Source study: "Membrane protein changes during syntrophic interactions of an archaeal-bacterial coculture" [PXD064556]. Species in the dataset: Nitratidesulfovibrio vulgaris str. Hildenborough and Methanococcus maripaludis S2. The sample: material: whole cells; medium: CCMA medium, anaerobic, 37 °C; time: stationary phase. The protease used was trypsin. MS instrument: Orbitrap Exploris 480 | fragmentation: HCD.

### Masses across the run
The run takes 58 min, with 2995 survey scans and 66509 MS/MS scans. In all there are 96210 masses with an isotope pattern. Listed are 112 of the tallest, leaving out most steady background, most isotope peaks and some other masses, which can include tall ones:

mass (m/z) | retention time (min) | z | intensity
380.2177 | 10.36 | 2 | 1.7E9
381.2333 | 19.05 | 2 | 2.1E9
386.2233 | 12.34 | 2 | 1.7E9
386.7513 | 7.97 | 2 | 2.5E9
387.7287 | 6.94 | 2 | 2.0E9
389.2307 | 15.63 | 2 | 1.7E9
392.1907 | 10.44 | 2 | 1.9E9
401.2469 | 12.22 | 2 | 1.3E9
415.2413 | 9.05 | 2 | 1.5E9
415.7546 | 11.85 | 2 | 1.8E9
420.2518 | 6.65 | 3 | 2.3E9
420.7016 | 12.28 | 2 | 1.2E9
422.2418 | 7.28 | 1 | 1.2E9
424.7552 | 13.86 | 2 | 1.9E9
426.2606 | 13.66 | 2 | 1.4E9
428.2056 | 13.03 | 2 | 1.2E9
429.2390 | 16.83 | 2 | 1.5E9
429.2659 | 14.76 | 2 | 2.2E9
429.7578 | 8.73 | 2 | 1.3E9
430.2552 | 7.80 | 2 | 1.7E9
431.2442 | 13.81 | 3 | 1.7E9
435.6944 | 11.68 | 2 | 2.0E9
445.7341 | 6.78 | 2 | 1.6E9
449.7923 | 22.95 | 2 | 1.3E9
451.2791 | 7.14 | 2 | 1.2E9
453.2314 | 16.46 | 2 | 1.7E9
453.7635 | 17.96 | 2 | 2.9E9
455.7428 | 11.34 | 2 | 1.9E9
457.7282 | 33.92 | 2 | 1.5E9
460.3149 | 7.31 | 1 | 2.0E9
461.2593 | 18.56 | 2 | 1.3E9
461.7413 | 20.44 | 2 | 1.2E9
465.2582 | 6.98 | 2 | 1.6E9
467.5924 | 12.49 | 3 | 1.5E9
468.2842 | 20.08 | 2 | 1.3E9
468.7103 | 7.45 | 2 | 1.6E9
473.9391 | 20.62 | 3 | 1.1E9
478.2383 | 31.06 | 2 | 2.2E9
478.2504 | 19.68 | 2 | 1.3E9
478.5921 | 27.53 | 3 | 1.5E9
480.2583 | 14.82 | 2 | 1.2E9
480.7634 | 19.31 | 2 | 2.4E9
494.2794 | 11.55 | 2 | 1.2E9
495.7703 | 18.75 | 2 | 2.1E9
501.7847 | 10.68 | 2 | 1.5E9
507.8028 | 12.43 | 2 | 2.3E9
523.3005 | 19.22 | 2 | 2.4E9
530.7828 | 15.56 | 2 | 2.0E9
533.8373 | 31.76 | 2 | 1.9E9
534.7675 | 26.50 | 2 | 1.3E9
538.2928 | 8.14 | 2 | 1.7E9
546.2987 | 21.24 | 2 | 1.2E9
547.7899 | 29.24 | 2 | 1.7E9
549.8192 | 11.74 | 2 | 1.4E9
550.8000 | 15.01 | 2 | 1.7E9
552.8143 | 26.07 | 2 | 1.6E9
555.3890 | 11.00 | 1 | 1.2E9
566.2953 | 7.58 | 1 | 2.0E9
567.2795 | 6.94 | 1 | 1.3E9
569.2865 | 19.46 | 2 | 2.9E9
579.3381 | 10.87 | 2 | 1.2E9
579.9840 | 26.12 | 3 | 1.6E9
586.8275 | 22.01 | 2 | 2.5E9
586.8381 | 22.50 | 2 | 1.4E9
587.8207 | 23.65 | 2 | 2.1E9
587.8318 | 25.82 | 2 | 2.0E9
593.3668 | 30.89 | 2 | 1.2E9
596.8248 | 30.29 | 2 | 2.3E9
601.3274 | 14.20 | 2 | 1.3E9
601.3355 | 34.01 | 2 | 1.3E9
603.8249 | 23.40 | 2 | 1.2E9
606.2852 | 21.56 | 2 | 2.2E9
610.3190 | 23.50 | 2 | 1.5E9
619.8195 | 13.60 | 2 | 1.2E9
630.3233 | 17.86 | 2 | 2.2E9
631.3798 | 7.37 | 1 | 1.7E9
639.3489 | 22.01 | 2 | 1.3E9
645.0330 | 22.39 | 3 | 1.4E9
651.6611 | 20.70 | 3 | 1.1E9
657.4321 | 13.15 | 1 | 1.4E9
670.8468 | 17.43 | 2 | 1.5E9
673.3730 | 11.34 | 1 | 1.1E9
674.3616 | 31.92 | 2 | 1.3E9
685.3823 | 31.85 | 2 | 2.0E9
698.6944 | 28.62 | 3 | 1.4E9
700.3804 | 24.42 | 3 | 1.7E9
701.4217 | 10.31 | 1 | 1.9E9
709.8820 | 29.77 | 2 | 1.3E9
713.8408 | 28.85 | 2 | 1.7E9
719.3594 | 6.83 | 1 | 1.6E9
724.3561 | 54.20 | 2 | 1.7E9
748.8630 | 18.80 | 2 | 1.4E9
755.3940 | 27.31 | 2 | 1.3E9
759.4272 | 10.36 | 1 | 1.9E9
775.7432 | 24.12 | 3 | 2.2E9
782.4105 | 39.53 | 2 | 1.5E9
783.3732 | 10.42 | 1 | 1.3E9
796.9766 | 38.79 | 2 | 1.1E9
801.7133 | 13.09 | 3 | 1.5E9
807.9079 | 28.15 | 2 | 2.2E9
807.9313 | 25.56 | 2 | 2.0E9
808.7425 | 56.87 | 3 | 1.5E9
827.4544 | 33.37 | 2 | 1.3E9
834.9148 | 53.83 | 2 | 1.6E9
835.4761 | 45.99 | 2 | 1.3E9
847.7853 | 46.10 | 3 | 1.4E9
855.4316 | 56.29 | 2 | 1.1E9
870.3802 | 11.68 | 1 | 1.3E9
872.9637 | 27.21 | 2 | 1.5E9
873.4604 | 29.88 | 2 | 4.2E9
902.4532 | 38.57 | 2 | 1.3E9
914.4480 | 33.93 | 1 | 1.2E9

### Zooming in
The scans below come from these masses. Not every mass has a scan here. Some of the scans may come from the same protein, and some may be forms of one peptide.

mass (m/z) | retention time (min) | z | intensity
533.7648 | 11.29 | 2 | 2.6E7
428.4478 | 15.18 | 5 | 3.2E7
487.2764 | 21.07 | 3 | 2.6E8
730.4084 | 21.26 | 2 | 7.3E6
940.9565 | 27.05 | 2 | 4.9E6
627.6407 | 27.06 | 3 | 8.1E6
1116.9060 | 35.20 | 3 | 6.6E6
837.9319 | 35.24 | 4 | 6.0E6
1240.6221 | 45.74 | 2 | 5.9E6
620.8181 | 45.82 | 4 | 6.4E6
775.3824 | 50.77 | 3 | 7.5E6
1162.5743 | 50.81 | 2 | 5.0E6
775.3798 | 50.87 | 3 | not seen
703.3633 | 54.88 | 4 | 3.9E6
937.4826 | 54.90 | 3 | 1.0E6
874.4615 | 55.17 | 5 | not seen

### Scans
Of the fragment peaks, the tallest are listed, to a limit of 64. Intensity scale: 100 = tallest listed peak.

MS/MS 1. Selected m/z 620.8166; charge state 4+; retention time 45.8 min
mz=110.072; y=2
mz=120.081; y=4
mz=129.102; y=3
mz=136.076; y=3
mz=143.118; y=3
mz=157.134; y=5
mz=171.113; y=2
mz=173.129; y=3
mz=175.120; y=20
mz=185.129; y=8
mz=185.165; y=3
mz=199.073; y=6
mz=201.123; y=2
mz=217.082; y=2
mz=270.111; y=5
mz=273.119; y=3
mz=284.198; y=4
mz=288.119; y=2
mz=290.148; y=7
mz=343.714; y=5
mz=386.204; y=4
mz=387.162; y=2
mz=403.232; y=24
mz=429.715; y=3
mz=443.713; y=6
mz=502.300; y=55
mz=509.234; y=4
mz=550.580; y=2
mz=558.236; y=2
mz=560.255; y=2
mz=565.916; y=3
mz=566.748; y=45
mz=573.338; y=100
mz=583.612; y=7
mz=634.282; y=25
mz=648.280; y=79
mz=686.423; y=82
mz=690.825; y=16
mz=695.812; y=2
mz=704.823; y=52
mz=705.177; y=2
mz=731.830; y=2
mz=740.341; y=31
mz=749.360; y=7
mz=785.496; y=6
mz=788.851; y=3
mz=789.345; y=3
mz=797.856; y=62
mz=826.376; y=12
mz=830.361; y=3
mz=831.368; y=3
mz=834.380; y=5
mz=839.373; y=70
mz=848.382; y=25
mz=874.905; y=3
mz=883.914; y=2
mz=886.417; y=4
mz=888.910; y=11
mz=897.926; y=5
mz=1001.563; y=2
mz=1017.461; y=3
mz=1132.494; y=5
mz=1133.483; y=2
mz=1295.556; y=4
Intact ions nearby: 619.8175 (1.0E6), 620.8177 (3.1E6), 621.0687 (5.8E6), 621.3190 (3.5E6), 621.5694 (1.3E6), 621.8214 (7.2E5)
Best match: RVYTNDHMDYIADTVIAVLDR
Chance of being right: 0.99
Assignments:
- 110.07: immonium H
- 120.08: b2-NH3++
- 136.08: immonium Y
- 143.12: AV-CO internal
- 157.13: IA-CO internal
- 171.11: AV internal
- 173.13: TV-CO internal
- 175.12: y1
- 185.13: IA internal
- 199.07: DT-H2O internal
- 201.12: TV internal
- 217.08: DT internal
- 270.11: ADT-H2O internal
- 273.12: y2-NH3
- 284.20: VIA internal
- 288.12: ADT internal
- 290.15: y2
- 343.71: y6++
- 386.20: y3-NH3
- 403.23: y3
- 443.71: b7++
- 502.30: y4
- 509.23: b8++
- 558.24: b9-NH3++
- 565.92: b14+++
- 566.75: b9++
- 573.34: y5
- 648.28: b10++
- 686.42: y6
- 695.81: b11-H2O++
- 704.82: b11++
- 731.83: b12-NH3++
- 740.34: b12++
- 749.36: b6
- 785.50: y7
- 788.85: b13-H2O++
- 789.35: b13-NH3++
- 797.86: b13++
- 839.37: b14-H2O++
- 848.38: b14++
- 886.42: b7
- 888.91: b15-H2O++
- 1001.56: y9
- 1017.46: b8
- 1132.49: b9
- 1295.56: b10

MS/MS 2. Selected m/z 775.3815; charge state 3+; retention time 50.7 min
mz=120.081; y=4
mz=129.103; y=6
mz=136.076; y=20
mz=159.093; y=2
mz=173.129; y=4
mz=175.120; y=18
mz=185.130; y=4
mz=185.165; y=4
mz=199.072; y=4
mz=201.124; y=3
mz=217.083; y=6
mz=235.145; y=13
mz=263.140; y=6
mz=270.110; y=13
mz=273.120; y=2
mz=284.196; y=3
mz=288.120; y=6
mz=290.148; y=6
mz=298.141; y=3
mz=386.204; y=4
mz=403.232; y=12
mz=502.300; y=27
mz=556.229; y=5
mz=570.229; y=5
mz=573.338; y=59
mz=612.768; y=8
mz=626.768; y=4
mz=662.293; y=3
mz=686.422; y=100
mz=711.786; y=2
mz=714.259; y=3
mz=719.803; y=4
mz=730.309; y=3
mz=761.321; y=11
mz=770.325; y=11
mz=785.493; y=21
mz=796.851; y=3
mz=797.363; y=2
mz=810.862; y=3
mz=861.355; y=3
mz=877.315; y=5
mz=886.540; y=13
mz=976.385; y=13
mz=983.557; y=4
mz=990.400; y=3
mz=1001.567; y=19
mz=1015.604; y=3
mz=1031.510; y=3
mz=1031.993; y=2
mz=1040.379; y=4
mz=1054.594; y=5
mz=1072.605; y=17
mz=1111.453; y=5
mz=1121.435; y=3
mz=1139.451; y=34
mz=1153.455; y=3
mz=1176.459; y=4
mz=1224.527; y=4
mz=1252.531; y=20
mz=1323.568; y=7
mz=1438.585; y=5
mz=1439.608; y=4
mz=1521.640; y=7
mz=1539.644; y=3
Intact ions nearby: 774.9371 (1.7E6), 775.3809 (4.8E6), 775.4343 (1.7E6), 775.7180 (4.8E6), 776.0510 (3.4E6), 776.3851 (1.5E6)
Compared with scan 1, the neutral mass is about 156.11 Da lighter. Recurring here: scan 1's y1, y2, y3, y4, y5, y6, y7 and y9. Shifted by that mass, divided by the ion's charge: scan 1's b8 to 861.36 (b7 here), b9 to 976.39 (b8 here), b10 to 1139.45 (b9 here), b10++ to 570.23 (b9++ here), b11++ to 626.77 (b10++ here).
Best match: VYTNDHMDYIADTVIAVLDR
Chance of being right: 0.99
Assignments:
- 136.08: immonium Y
- 173.13: TV-CO internal
- 175.12: y1
- 185.13: IA internal
- 199.07: DT-H2O internal
- 201.12: TV internal
- 217.08: DT internal
- 235.15: a2
- 263.14: b2
- 270.11: ADT-H2O internal
- 273.12: y2-NH3
- 284.20: VIA internal
- 288.12: ADT internal
- 290.15: y2
- 386.20: y3-NH3
- 403.23: y3
- 502.30: y4
- 570.23: b9++
- 573.34: y5
- 626.77: b10++
- 662.29: b11++
- 686.42: y6
- 719.80: b12++
- 761.32: b13-H2O++
- 770.33: b13++
- 785.49: y7
- 810.86: b14-H2O++
- 861.36: b7
- 886.54: y8
- 976.39: b8
- 983.56: y9-H2O
- 1001.57: y9
- 1031.51: y18++
- 1054.59: y10-H2O
- 1072.61: y10
- 1111.45: a9
- 1121.44: b9-H2O
- 1139.45: b9
- 1252.53: b10
- 1323.57: b11
- 1521.64: b13-H2O
- 1539.64: b13

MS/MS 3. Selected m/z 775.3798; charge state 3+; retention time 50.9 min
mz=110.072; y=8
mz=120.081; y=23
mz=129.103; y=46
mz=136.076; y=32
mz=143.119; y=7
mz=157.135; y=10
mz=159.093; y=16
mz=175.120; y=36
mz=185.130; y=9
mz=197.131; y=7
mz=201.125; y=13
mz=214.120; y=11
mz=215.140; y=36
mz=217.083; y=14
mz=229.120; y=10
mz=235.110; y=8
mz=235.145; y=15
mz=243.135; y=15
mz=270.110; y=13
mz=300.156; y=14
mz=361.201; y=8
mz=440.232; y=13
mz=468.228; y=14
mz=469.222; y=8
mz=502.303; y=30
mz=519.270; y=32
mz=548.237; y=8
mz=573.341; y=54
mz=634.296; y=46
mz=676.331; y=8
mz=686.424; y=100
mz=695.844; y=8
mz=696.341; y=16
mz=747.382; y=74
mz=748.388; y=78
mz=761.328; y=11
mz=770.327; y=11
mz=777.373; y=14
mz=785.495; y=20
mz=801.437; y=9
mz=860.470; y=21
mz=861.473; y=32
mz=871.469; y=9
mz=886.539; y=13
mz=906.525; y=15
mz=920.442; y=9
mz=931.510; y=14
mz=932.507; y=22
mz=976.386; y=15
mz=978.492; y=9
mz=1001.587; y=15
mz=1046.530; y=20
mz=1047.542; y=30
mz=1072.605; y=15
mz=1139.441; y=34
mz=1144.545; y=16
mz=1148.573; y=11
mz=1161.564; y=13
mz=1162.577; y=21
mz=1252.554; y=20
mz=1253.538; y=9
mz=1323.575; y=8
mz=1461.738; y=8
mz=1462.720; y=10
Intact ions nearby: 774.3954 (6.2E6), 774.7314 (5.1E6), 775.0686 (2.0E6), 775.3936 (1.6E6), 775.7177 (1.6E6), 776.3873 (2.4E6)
The same precursor as scan 2 and at about the same time. Shared peaks include scan 2's b13++, y1, y4, y5, y6, y7, y8 and y10.
Best match: VYTNDHMDYIADTVIAVLDR
Chance of being right: 0.99
Assignments:
- 110.07: immonium H
- 136.08: immonium Y
- 175.12: y1
- 235.15: a2
- 502.30: y4
- 573.34: y5
- 686.42: y6
- 761.33: b13-H2O++
- 770.33: b13++
- 785.50: y7
- 886.54: y8
- 976.39: b8
- 1072.61: y10
- 1139.44: b9
- 1162.58: p++
- 1252.55: b10
- 1323.58: b11
Likely interfering peptide: ELGWKPSFTDIDAIIDSAWR (3+, m/z 774.06): b2 243.14, b3 300.16, y2 361.20, y4 519.27, y5 634.30, y6 747.38, y7 860.47, y8 931.51, b9 1046.53, b10 1161.56

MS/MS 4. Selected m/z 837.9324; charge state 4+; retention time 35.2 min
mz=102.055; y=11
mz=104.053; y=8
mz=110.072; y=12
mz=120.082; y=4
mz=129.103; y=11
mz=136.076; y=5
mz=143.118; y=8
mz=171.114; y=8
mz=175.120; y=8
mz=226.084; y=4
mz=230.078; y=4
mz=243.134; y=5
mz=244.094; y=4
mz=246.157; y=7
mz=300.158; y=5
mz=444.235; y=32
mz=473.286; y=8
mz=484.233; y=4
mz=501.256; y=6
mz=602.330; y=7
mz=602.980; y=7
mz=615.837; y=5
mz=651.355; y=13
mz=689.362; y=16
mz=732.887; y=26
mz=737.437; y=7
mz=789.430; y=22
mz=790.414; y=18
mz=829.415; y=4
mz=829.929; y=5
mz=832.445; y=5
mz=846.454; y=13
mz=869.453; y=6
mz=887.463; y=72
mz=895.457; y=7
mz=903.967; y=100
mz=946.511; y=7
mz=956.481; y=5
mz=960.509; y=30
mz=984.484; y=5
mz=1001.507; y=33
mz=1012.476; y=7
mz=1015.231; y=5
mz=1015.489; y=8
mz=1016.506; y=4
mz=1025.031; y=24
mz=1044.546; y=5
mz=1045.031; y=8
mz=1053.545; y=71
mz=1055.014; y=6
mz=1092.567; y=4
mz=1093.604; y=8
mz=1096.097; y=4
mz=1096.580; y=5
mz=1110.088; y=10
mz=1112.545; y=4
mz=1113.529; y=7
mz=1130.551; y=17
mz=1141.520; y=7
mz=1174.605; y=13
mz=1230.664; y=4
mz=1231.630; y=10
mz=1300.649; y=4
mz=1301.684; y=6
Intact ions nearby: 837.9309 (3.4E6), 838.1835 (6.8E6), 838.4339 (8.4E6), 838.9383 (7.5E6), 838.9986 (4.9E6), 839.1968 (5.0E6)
Best match: VARPVVDQLDHAYLNDIEGLENPTSENIAR
Chance of being right: 0.99
Assignments:
- 102.06: immonium E
- 110.07: immonium H
- 136.08: immonium Y
- 143.12: a2
- 171.11: b2
- 175.12: y1
- 230.08: ND internal
- 243.13: IE internal
- 244.09: DQ internal
- 246.16: y2
- 300.16: IEG internal
- 444.24: y8++
- 473.29: y4
- 501.26: y9++
- 602.33: y5
- 602.98: b16+++
- 615.84: b11++
- 651.36: b12++
- 689.36: y6
- 732.89: b13++
- 737.44: b7
- 789.43: b14++
- 790.41: y7
- 829.42: y15++
- 846.45: b15++
- 869.45: y8-H2O
- 887.46: y8
- 895.46: b16-NH3++
- 903.97: b16++
- 960.51: b17++
- 984.48: y9-NH3
- 1001.51: y9
- 1025.03: b18++
- 1045.03: b19-NH3++
- 1053.55: b19++
- 1093.60: b10
- 1110.09: b20++
- 1112.55: y10-H2O
- 1113.53: y10-NH3
- 1130.55: y10
- 1174.61: b21++
- 1230.66: b11
- 1231.63: b22++
- 1300.65: y12

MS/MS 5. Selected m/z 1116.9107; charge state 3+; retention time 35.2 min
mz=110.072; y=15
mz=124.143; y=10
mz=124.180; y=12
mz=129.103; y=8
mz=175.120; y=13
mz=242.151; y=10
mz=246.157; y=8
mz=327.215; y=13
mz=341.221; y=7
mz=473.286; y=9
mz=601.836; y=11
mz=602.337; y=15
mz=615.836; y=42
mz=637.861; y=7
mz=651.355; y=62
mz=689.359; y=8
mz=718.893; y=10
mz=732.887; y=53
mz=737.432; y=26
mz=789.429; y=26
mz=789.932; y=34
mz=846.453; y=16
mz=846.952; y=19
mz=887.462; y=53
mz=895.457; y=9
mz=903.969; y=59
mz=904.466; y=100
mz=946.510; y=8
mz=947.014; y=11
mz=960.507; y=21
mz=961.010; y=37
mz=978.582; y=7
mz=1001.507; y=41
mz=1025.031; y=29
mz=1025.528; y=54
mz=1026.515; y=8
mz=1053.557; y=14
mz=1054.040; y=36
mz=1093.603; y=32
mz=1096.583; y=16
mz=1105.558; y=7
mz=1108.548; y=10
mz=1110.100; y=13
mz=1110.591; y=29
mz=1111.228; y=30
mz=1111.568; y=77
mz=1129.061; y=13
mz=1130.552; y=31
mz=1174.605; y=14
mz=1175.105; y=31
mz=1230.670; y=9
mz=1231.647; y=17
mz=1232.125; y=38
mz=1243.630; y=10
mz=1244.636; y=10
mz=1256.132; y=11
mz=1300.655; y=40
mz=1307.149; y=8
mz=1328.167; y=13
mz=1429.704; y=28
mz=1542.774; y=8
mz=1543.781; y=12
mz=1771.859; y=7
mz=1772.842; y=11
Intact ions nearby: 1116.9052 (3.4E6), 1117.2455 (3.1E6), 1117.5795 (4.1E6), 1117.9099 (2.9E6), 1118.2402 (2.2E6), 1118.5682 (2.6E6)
Same neutral mass as scan 4, at another charge and at about the same time. Shared peaks include scan 4's y2, y4, y5, y6, y8, y9, y10 and y12.
Best match: VARPVVDQLDHAYLNDIEGLENPTSENIAR
Chance of being right: 0.99
Assignments:
- 110.07: immonium H
- 175.12: y1
- 242.15: QL internal
- 246.16: y2
- 327.22: b3
- 473.29: y4
- 602.34: y5
- 615.84: b11++
- 651.36: b12++
- 689.36: y6
- 732.89: b13++
- 737.43: b7
- 789.43: b14++
- 789.93: b14++ isotope
- 846.45: b15++
- 846.95: b15++ isotope
- 887.46: y8
- 895.46: b16-NH3++
- 903.97: b16++
- 904.47: b16++ isotope
- 960.51: b17++
- 961.01: b17++ isotope
- 978.58: b9
- 1001.51: y9
- 1025.03: b18++
- 1025.53: b18++ isotope
- 1093.60: b10
- 1111.23: p-NH3+++
- 1111.57: p-NH3+++ isotope
- 1130.55: y10
- 1174.61: b21++
- 1175.11: b21++ isotope
- 1230.67: b11
- 1243.63: y11
- 1244.64: y11 isotope
- 1300.66: y12
- 1429.70: y13
- 1542.77: y14
- 1543.78: b28-NH3++
- 1771.86: y16

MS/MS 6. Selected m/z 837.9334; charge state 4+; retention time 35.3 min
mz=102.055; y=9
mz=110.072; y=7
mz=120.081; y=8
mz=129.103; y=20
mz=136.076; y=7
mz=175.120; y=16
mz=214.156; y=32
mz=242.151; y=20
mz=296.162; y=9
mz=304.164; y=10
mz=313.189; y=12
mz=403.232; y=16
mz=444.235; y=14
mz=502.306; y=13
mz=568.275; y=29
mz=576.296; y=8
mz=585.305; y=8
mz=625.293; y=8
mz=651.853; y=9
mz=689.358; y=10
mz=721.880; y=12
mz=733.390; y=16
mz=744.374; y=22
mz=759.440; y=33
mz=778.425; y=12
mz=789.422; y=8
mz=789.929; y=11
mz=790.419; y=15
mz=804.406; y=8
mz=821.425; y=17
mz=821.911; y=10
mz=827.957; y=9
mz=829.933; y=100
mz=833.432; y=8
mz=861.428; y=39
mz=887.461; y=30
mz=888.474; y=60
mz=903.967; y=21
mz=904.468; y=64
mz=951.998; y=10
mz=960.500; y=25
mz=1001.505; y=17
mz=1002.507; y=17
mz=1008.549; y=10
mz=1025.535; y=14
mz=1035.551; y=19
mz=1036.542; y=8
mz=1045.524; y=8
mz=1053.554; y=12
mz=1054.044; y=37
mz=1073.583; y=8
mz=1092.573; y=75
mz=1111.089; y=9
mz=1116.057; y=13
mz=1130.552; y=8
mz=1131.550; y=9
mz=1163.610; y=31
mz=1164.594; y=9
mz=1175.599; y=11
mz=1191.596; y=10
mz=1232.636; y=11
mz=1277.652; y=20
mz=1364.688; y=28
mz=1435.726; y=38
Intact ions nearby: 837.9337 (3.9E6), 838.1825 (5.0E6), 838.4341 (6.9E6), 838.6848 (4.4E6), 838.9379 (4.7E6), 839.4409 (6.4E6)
The same precursor as scan 4 and at about the same time. Shared peaks include that scan's b19++, y1, y6, y7, y8, y8++, y9 and y10.
Best match: VARPVVDQLDHAYLNDIEGLENPTSENIAR
Chance of being right: 0.90
Assignments:
- 102.06: immonium E
- 110.07: immonium H
- 136.08: immonium Y
- 175.12: y1
- 444.24: y8++
- 585.31: y5-NH3
- 689.36: y6
- 789.42: b14++
- 789.93: b14++ isotope
- 790.42: y7
- 821.43: b22+++
- 833.43: p-H2O++++
- 887.46: y8
- 903.97: b16++
- 952.00: b17-NH3++
- 960.50: b17++
- 1001.51: y9
- 1002.51: y9 isotope
- 1053.55: b19++
- 1130.55: y10
- 1131.55: y10 isotope

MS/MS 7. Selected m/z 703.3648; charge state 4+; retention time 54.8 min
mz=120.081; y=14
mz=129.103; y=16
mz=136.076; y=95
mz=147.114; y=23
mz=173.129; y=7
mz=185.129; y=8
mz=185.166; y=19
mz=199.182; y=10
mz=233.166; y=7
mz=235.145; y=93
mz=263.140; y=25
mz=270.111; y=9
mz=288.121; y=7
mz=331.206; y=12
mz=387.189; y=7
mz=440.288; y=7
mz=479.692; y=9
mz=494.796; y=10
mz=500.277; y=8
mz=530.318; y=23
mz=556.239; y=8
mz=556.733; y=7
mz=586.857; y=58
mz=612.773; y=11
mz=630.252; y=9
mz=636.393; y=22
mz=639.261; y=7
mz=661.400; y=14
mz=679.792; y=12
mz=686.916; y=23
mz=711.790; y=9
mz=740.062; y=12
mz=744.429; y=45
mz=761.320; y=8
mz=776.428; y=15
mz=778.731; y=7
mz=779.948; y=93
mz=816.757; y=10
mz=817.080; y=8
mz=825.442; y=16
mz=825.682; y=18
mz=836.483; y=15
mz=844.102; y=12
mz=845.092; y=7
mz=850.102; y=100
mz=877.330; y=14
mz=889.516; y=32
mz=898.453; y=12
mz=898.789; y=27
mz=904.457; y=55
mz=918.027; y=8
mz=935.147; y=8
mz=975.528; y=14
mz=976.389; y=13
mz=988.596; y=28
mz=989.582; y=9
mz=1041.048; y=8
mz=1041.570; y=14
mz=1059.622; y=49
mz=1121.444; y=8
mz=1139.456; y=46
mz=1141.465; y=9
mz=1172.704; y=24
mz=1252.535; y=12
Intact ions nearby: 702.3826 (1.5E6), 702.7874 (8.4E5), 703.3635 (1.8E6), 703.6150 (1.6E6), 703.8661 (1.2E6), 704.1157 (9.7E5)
Compared with scan 2, this peptide measures about 486.31 Da heavier. The peaks in common include scan 2's b2, b8, b9 and b10. Moved by the same mass: that scan's y4 to 988.60 (y9 here), y5 to 1059.62 (y10 here), y6 to 1172.70 (y11 here).
Best match: VYTNDHMDYIADTVIAVLDRASSIK
Chance of being right: 0.99
Assignments:
- 129.10: y1-H2O
- 136.08: immonium Y
- 147.11: y1
- 185.13: IA internal
- 235.15: a2
- 263.14: b2
- 270.11: ADT-H2O internal
- 288.12: ADT internal
- 331.21: y6++
- 387.19: ADTV internal
- 479.69: b8-H2O++
- 494.80: y9++
- 530.32: y10++
- 586.86: y11++
- 636.39: y12++
- 661.40: y6
- 686.92: y13++
- 740.06: y20+++
- 744.43: y14++
- 761.32: b13-H2O++
- 776.43: y7
- 779.95: y15++
- 836.48: y16++
- 850.10: y23+++
- 889.52: y8
- 904.46: y24+++
- 918.03: y17++
- 975.53: y18++
- 976.39: b8
- 988.60: y9
- 1041.05: y19++
- 1059.62: y10
- 1121.44: b9-H2O
- 1139.46: b9
- 1172.70: y11
- 1252.54: b10

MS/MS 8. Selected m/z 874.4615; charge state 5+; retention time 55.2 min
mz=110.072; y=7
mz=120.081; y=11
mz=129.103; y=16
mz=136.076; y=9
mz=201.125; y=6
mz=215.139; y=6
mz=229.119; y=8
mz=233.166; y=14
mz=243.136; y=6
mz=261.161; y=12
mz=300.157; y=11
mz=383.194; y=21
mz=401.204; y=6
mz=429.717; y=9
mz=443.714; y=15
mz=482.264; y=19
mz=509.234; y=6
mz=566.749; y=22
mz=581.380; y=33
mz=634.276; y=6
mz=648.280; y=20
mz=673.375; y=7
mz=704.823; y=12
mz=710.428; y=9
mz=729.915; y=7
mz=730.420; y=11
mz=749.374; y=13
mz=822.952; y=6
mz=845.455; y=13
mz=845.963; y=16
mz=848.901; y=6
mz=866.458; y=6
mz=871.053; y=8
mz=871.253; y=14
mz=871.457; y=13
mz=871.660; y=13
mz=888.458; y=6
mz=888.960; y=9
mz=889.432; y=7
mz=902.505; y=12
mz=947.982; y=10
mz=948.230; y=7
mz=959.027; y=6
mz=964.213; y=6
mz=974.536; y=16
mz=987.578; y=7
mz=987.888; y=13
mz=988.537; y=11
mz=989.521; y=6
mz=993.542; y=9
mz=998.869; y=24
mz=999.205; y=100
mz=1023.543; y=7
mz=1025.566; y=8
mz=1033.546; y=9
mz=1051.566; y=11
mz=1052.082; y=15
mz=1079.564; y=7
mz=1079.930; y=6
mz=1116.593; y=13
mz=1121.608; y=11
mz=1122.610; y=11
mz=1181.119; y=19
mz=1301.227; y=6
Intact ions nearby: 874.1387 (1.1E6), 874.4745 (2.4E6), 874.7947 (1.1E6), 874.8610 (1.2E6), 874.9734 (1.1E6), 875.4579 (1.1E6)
Compared with scan 1, the neutral mass is about 1888.03 Da heavier. Recurring here: scan 1's b7++, b8++, b9++, b10++ and b11++.
Best match: RVYTNDHMDYIADTVIAVLDRASSIKGLEFTYEPPVLR
Chance of being right: 0.60
Assignments:
- 110.07: immonium H
- 120.08: immonium F
- 136.08: immonium Y
- 300.16: IAD internal
- 401.20: IADT internal
- 443.71: b7++
- 509.23: b8++
- 566.75: b9++
- 581.38: y5
- 648.28: b10++
- 704.82: b11++
- 710.43: y6
- 822.95: y14-NH3++
- 871.05: p-NH3^5
- 871.25: p-NH3^5 isotope
- 871.46: p-NH3^5 2nd isotope
- 871.66: p-NH3^5 3rd isotope
- 974.54: y8
- 1121.61: y9
- 1122.61: y9 isotope

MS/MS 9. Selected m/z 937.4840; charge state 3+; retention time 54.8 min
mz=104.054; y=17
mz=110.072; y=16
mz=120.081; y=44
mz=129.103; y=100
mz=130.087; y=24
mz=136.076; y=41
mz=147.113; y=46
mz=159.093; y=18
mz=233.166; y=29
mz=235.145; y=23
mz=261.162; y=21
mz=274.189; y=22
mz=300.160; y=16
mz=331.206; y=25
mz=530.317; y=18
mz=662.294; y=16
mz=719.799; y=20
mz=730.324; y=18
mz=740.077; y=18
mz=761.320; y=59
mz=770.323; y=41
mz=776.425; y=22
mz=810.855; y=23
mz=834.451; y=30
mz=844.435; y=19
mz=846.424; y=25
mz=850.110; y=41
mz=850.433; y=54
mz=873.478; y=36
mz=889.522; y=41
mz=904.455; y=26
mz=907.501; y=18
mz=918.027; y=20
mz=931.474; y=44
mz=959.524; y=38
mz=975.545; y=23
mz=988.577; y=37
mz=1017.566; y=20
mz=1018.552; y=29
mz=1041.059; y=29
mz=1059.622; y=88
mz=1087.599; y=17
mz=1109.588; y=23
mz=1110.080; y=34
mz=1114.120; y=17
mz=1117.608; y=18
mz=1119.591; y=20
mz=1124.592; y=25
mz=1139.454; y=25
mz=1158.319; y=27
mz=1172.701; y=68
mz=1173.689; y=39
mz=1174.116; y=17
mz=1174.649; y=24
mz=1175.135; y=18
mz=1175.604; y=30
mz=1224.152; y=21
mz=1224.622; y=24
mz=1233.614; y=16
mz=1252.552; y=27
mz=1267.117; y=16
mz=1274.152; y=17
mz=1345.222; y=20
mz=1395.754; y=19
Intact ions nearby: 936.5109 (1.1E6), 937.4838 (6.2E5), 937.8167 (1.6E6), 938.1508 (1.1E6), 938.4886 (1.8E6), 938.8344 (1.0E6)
Same neutral mass as scan 7, in a different charge state and at about the same time. Recurring here: that scan's y9, y10, y10++, y11, y17++, y18++, y19++ and y24+++.
Best match: VYTNDHMDYIADTVIAVLDRASSIK
Chance of being right: 0.99
Assignments:
- 104.05: immonium M
- 110.07: immonium H
- 129.10: y1-H2O
- 130.09: y1-NH3
- 136.08: immonium Y
- 147.11: y1
- 235.15: a2
- 300.16: IAD internal
- 331.21: y6++
- 530.32: y10++
- 662.29: b11++
- 719.80: b12++
- 730.32: b6
- 761.32: b13-H2O++
- 770.32: b13++
- 776.43: y7
- 810.86: b14-H2O++
- 889.52: y8
- 904.46: y24+++
- 918.03: y17++
- 931.47: p-H2O+++
- 975.55: y18++
- 988.58: y9
- 1041.06: y19++
- 1059.62: y10
- 1109.59: y20++
- 1110.08: y20++ isotope
- 1139.45: b9
- 1172.70: y11
- 1252.55: b10
- 1267.12: b23-H2O++

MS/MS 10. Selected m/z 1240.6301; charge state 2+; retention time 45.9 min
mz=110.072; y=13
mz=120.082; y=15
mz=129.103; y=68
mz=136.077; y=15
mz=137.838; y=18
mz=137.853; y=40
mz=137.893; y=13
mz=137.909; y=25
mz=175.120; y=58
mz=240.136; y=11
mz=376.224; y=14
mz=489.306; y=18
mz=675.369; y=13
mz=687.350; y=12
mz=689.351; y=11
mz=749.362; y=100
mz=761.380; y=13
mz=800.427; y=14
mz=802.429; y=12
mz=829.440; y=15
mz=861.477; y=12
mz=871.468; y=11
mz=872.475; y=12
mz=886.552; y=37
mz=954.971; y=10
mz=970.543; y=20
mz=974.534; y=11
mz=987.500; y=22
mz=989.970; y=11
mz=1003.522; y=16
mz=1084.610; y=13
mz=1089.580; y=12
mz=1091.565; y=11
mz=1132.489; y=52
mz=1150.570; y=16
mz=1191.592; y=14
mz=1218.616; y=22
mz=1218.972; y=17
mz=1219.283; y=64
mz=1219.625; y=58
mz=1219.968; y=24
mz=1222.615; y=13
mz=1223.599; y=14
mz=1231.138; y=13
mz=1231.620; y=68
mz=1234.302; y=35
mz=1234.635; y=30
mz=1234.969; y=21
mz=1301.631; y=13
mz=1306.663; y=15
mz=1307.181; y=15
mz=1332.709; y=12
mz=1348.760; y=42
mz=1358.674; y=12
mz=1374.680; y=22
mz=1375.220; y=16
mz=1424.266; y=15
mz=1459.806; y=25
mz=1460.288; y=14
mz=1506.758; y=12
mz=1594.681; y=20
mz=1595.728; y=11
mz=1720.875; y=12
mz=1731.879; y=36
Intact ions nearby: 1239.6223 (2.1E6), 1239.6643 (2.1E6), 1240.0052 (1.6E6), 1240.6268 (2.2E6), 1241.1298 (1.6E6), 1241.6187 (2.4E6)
The same neutral mass as scan 1, at another charge and at about the same time. Recurring here: scan 1's b6, b9 and y1.
Best match: RVYTNDHMDYIADTVIAVLDR
Chance of being right: 0.90
Assignments:
- 110.07: immonium H
- 136.08: immonium Y
- 175.12: y1
- 749.36: b6
- 886.55: y8
- 989.97: b17++
- 1132.49: b9
- 1231.62: p-H2O++
- 1348.76: y12
- 1594.68: b13
- 1731.88: y15

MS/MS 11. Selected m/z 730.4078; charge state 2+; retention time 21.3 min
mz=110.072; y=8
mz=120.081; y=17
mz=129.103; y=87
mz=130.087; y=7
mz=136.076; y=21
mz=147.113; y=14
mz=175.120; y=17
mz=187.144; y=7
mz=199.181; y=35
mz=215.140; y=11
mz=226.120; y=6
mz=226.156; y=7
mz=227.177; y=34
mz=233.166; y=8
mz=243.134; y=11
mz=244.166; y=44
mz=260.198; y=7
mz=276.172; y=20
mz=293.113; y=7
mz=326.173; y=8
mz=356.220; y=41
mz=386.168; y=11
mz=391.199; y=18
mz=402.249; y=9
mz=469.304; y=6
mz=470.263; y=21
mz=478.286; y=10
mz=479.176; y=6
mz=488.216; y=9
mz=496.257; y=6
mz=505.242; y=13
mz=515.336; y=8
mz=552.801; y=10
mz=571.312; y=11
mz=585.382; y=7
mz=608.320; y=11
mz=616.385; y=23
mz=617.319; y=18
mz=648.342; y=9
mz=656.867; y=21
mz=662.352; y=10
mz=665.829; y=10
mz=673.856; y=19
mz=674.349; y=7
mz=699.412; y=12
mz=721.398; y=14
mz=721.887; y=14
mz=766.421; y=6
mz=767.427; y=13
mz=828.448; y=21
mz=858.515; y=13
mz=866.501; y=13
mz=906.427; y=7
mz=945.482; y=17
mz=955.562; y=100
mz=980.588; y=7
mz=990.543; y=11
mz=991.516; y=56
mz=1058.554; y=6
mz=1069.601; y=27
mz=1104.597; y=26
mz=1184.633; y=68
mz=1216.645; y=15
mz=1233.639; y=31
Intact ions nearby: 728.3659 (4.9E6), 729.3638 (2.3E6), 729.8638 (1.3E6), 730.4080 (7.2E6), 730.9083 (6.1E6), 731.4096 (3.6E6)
Best match: LLEIYEKTPEPK
Chance of being right: 0.99
Assignments:
- 129.10: y1-H2O
- 130.09: y1-NH3
- 136.08: immonium Y
- 147.11: y1
- 199.18: a2
- 215.14: LE-CO internal
- 226.16: y2-H2O
- 227.18: b2
- 243.13: LE internal
- 244.17: y2
- 293.11: YE internal
- 356.22: b3
- 469.30: b4
- 470.26: y4
- 496.26: y8++
- 552.80: y9++
- 571.31: y5
- 608.32: y10-H2O++
- 617.32: y10++
- 648.34: b11-H2O++
- 699.41: y6
- 721.40: p-H2O++
- 721.89: p-NH3++
- 828.45: y7
- 990.54: b8
- 991.52: y8
- 1069.60: b9-H2O
- 1104.60: y9
- 1216.65: b10
- 1233.64: y10

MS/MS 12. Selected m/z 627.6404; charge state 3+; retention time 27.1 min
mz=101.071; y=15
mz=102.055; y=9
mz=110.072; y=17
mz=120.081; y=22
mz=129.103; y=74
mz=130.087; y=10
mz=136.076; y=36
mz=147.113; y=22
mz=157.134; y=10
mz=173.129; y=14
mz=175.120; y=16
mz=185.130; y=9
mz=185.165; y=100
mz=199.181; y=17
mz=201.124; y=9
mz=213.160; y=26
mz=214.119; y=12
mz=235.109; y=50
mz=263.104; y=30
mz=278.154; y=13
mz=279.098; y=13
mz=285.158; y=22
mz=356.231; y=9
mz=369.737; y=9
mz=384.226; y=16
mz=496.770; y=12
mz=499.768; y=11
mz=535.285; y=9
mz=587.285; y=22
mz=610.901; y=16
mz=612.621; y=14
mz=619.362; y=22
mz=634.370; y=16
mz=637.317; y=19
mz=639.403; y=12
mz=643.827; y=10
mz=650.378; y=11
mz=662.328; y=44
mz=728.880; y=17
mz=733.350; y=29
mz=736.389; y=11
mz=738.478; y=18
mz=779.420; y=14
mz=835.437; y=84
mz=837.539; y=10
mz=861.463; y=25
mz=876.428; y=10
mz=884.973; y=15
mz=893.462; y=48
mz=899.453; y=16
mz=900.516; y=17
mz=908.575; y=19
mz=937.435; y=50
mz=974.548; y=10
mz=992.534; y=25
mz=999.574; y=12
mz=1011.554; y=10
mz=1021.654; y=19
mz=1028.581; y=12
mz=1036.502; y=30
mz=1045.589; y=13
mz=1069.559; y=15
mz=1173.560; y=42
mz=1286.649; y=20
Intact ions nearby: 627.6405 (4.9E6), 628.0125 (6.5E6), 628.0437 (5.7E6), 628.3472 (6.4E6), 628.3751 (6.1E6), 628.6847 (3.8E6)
Best match: YDIEQYGIYVHNNPR
Chance of being right: 0.90
Assignments:
- 101.07: immonium Q
- 102.06: immonium E
- 110.07: immonium H
- 136.08: immonium Y
- 175.12: y1
- 279.10: b2
- 535.29: y9++
- 637.32: y5
- 736.39: y6
- 899.45: y7
- 1069.56: y9
Likely interfering peptide: LVGGVAVIHVGAATETEMK (3+, m/z 628.01): y1 147.11, b2 213.16, y2 278.15, y9 937.44, y10 1036.50, y11 1173.56, y12 1286.65

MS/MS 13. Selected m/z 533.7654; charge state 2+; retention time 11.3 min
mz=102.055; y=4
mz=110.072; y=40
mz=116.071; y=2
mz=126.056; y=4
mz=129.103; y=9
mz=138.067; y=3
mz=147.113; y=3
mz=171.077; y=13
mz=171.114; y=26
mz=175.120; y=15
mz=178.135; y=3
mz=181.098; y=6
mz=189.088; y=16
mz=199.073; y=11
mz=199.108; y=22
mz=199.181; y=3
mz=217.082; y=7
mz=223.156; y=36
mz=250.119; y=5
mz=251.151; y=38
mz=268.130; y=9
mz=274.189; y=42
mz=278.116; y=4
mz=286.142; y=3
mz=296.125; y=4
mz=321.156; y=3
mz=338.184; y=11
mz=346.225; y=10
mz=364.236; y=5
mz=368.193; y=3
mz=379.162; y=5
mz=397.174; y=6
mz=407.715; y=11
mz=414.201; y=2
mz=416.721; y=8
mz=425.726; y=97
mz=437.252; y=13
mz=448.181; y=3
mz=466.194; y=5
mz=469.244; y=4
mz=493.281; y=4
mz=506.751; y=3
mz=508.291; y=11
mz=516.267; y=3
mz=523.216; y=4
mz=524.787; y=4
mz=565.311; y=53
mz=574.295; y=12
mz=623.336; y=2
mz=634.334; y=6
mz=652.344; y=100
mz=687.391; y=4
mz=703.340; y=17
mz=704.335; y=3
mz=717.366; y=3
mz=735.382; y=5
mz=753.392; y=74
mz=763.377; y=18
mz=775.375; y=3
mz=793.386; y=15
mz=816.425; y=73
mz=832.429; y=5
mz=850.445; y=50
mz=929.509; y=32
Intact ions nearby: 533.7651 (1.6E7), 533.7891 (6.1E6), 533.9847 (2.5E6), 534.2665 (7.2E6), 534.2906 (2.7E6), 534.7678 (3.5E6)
Best match: ESPTSGAVYR
Chance of being right: 0.99
Assignments:
- 102.06: a1
- 171.11: AV internal
- 175.12: y1
- 181.10: PT-H2O internal
- 189.09: a2
- 199.07: b2-H2O
- 199.11: PT internal
- 217.08: b2
- 286.14: a3
- 296.13: b3-H2O
- 321.16: y2-NH3
- 338.18: y2
- 368.19: y7-H2O++
- 397.17: b4-H2O
- 414.20: PTSGA internal
- 416.72: y8-H2O++
- 425.73: y8++
- 437.25: y3
- 469.24: y9++
- 508.29: y4
- 565.31: y5
- 634.33: y6-H2O
- 652.34: y6
- 735.38: y7-H2O
- 753.39: y7
- 832.43: y8-H2O
- 850.45: y8
Likely interfering peptide: HLLEGQDVR (2+, m/z 533.79): b2 251.15, y2 274.19, b3 364.24, b4 493.28, y5 574.30, y6 703.34, b7 793.39, y7 816.43, y8 929.51

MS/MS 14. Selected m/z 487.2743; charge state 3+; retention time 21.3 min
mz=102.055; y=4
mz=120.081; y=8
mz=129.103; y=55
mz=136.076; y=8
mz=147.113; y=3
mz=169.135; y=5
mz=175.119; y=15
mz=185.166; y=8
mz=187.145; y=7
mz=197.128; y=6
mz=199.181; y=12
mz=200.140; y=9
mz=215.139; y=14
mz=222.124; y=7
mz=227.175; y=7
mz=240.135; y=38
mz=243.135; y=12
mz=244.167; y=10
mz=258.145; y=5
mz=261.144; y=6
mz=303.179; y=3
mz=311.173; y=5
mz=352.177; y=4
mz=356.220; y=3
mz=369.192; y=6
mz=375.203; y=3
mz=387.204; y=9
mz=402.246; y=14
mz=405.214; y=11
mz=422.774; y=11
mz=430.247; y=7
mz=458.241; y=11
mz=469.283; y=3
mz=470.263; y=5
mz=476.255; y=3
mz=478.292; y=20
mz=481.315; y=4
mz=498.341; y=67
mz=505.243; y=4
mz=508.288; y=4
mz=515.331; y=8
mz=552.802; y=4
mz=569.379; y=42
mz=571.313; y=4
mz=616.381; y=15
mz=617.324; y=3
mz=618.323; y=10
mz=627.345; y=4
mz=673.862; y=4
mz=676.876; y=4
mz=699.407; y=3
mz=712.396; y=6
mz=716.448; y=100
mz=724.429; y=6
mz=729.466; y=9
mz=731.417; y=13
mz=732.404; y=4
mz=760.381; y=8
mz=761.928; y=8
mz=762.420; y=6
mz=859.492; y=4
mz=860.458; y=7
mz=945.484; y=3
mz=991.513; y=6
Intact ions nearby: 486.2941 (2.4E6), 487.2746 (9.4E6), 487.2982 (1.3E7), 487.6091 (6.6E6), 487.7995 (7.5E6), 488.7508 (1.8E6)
The same neutral mass as scan 11, in a different charge state and at about the same time. Shared peaks include that scan's y1, y2, y4, y5, y6, y8, y9++ and y10++.
Best match: LLEIYEKTPEPK
Chance of being right: 0.90
Assignments:
- 102.06: immonium E
- 129.10: y1-H2O
- 136.08: immonium Y
- 147.11: y1
- 199.18: a2
- 227.18: b2
- 244.17: y2
- 356.22: b3
- 470.26: y4
- 552.80: y9++
- 571.31: y5
- 617.32: y10++
- 673.86: y11++
- 699.41: y6
- 991.51: y8
Likely interfering peptide: EKFAPLLR (2+, m/z 487.30): y1 175.12, b2 258.15, b3 405.21, b4 476.26, y4 498.34, y5 569.38, y6 716.45

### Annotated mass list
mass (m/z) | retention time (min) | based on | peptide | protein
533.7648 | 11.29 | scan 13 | ESPTSGAVYR | 6-carboxy-5,6,7,8-tetrahydropterin synthase (Q728E6)
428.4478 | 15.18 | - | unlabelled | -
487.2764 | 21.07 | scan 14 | LLEIYEKTPEPK | ehaN
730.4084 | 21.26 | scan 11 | LLEIYEKTPEPK | ehaN
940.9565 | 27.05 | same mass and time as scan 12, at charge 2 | YDIEQYGIYVHNNPR | ehaN
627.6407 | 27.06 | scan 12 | YDIEQYGIYVHNNPR | ehaN
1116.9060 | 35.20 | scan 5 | VARPVVDQLDHAYLNDIEGLENPTSENIAR | 6-carboxy-5,6,7,8-tetrahydropterin synthase (Q728E6)
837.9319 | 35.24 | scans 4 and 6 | VARPVVDQLDHAYLNDIEGLENPTSENIAR | 6-carboxy-5,6,7,8-tetrahydropterin synthase (Q728E6)
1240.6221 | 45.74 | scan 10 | RVYTNDHMDYIADTVIAVLDR | tnaA
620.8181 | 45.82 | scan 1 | RVYTNDHMDYIADTVIAVLDR | tnaA
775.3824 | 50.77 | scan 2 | VYTNDHMDYIADTVIAVLDR | tnaA
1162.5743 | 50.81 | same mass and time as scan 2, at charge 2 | VYTNDHMDYIADTVIAVLDR | tnaA
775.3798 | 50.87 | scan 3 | VYTNDHMDYIADTVIAVLDR | tnaA
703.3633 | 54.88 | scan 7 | VYTNDHMDYIADTVIAVLDRASSIK | tnaA
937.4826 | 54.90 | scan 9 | VYTNDHMDYIADTVIAVLDRASSIK | tnaA
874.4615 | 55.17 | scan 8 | RVYTNDHMDYIADTVIAVLDRASSIKGLEFTYEPPVLR (uncertain) | tnaA, if the peptide is right

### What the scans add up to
- Scans 1, 2, 3, 7, 9 and 10: 3 peptides of Tryptophanase (tnaA, Q729Z3, Nitratidesulfovibrio vulgaris). These scans cover residues 415-440 of its 462 residues. Scan 8 may belong here too.
- Scans 4, 5, 6 and 13: 2 peptides of 6-carboxy-5,6,7,8-tetrahydropterin synthase (DVU_2657, Q728E6, Nitratidesulfovibrio vulgaris). These scans cover residues 58-87 and 107-116 of its 120 residues.
- Scans 11, 12 and 14: 2 peptides of Energy conserving hydrogenase A small subunit (ehaN, Q6LX91, Methanococcus maripaludis). These scans cover residues 36-50 and 69-80 of its 156 residues.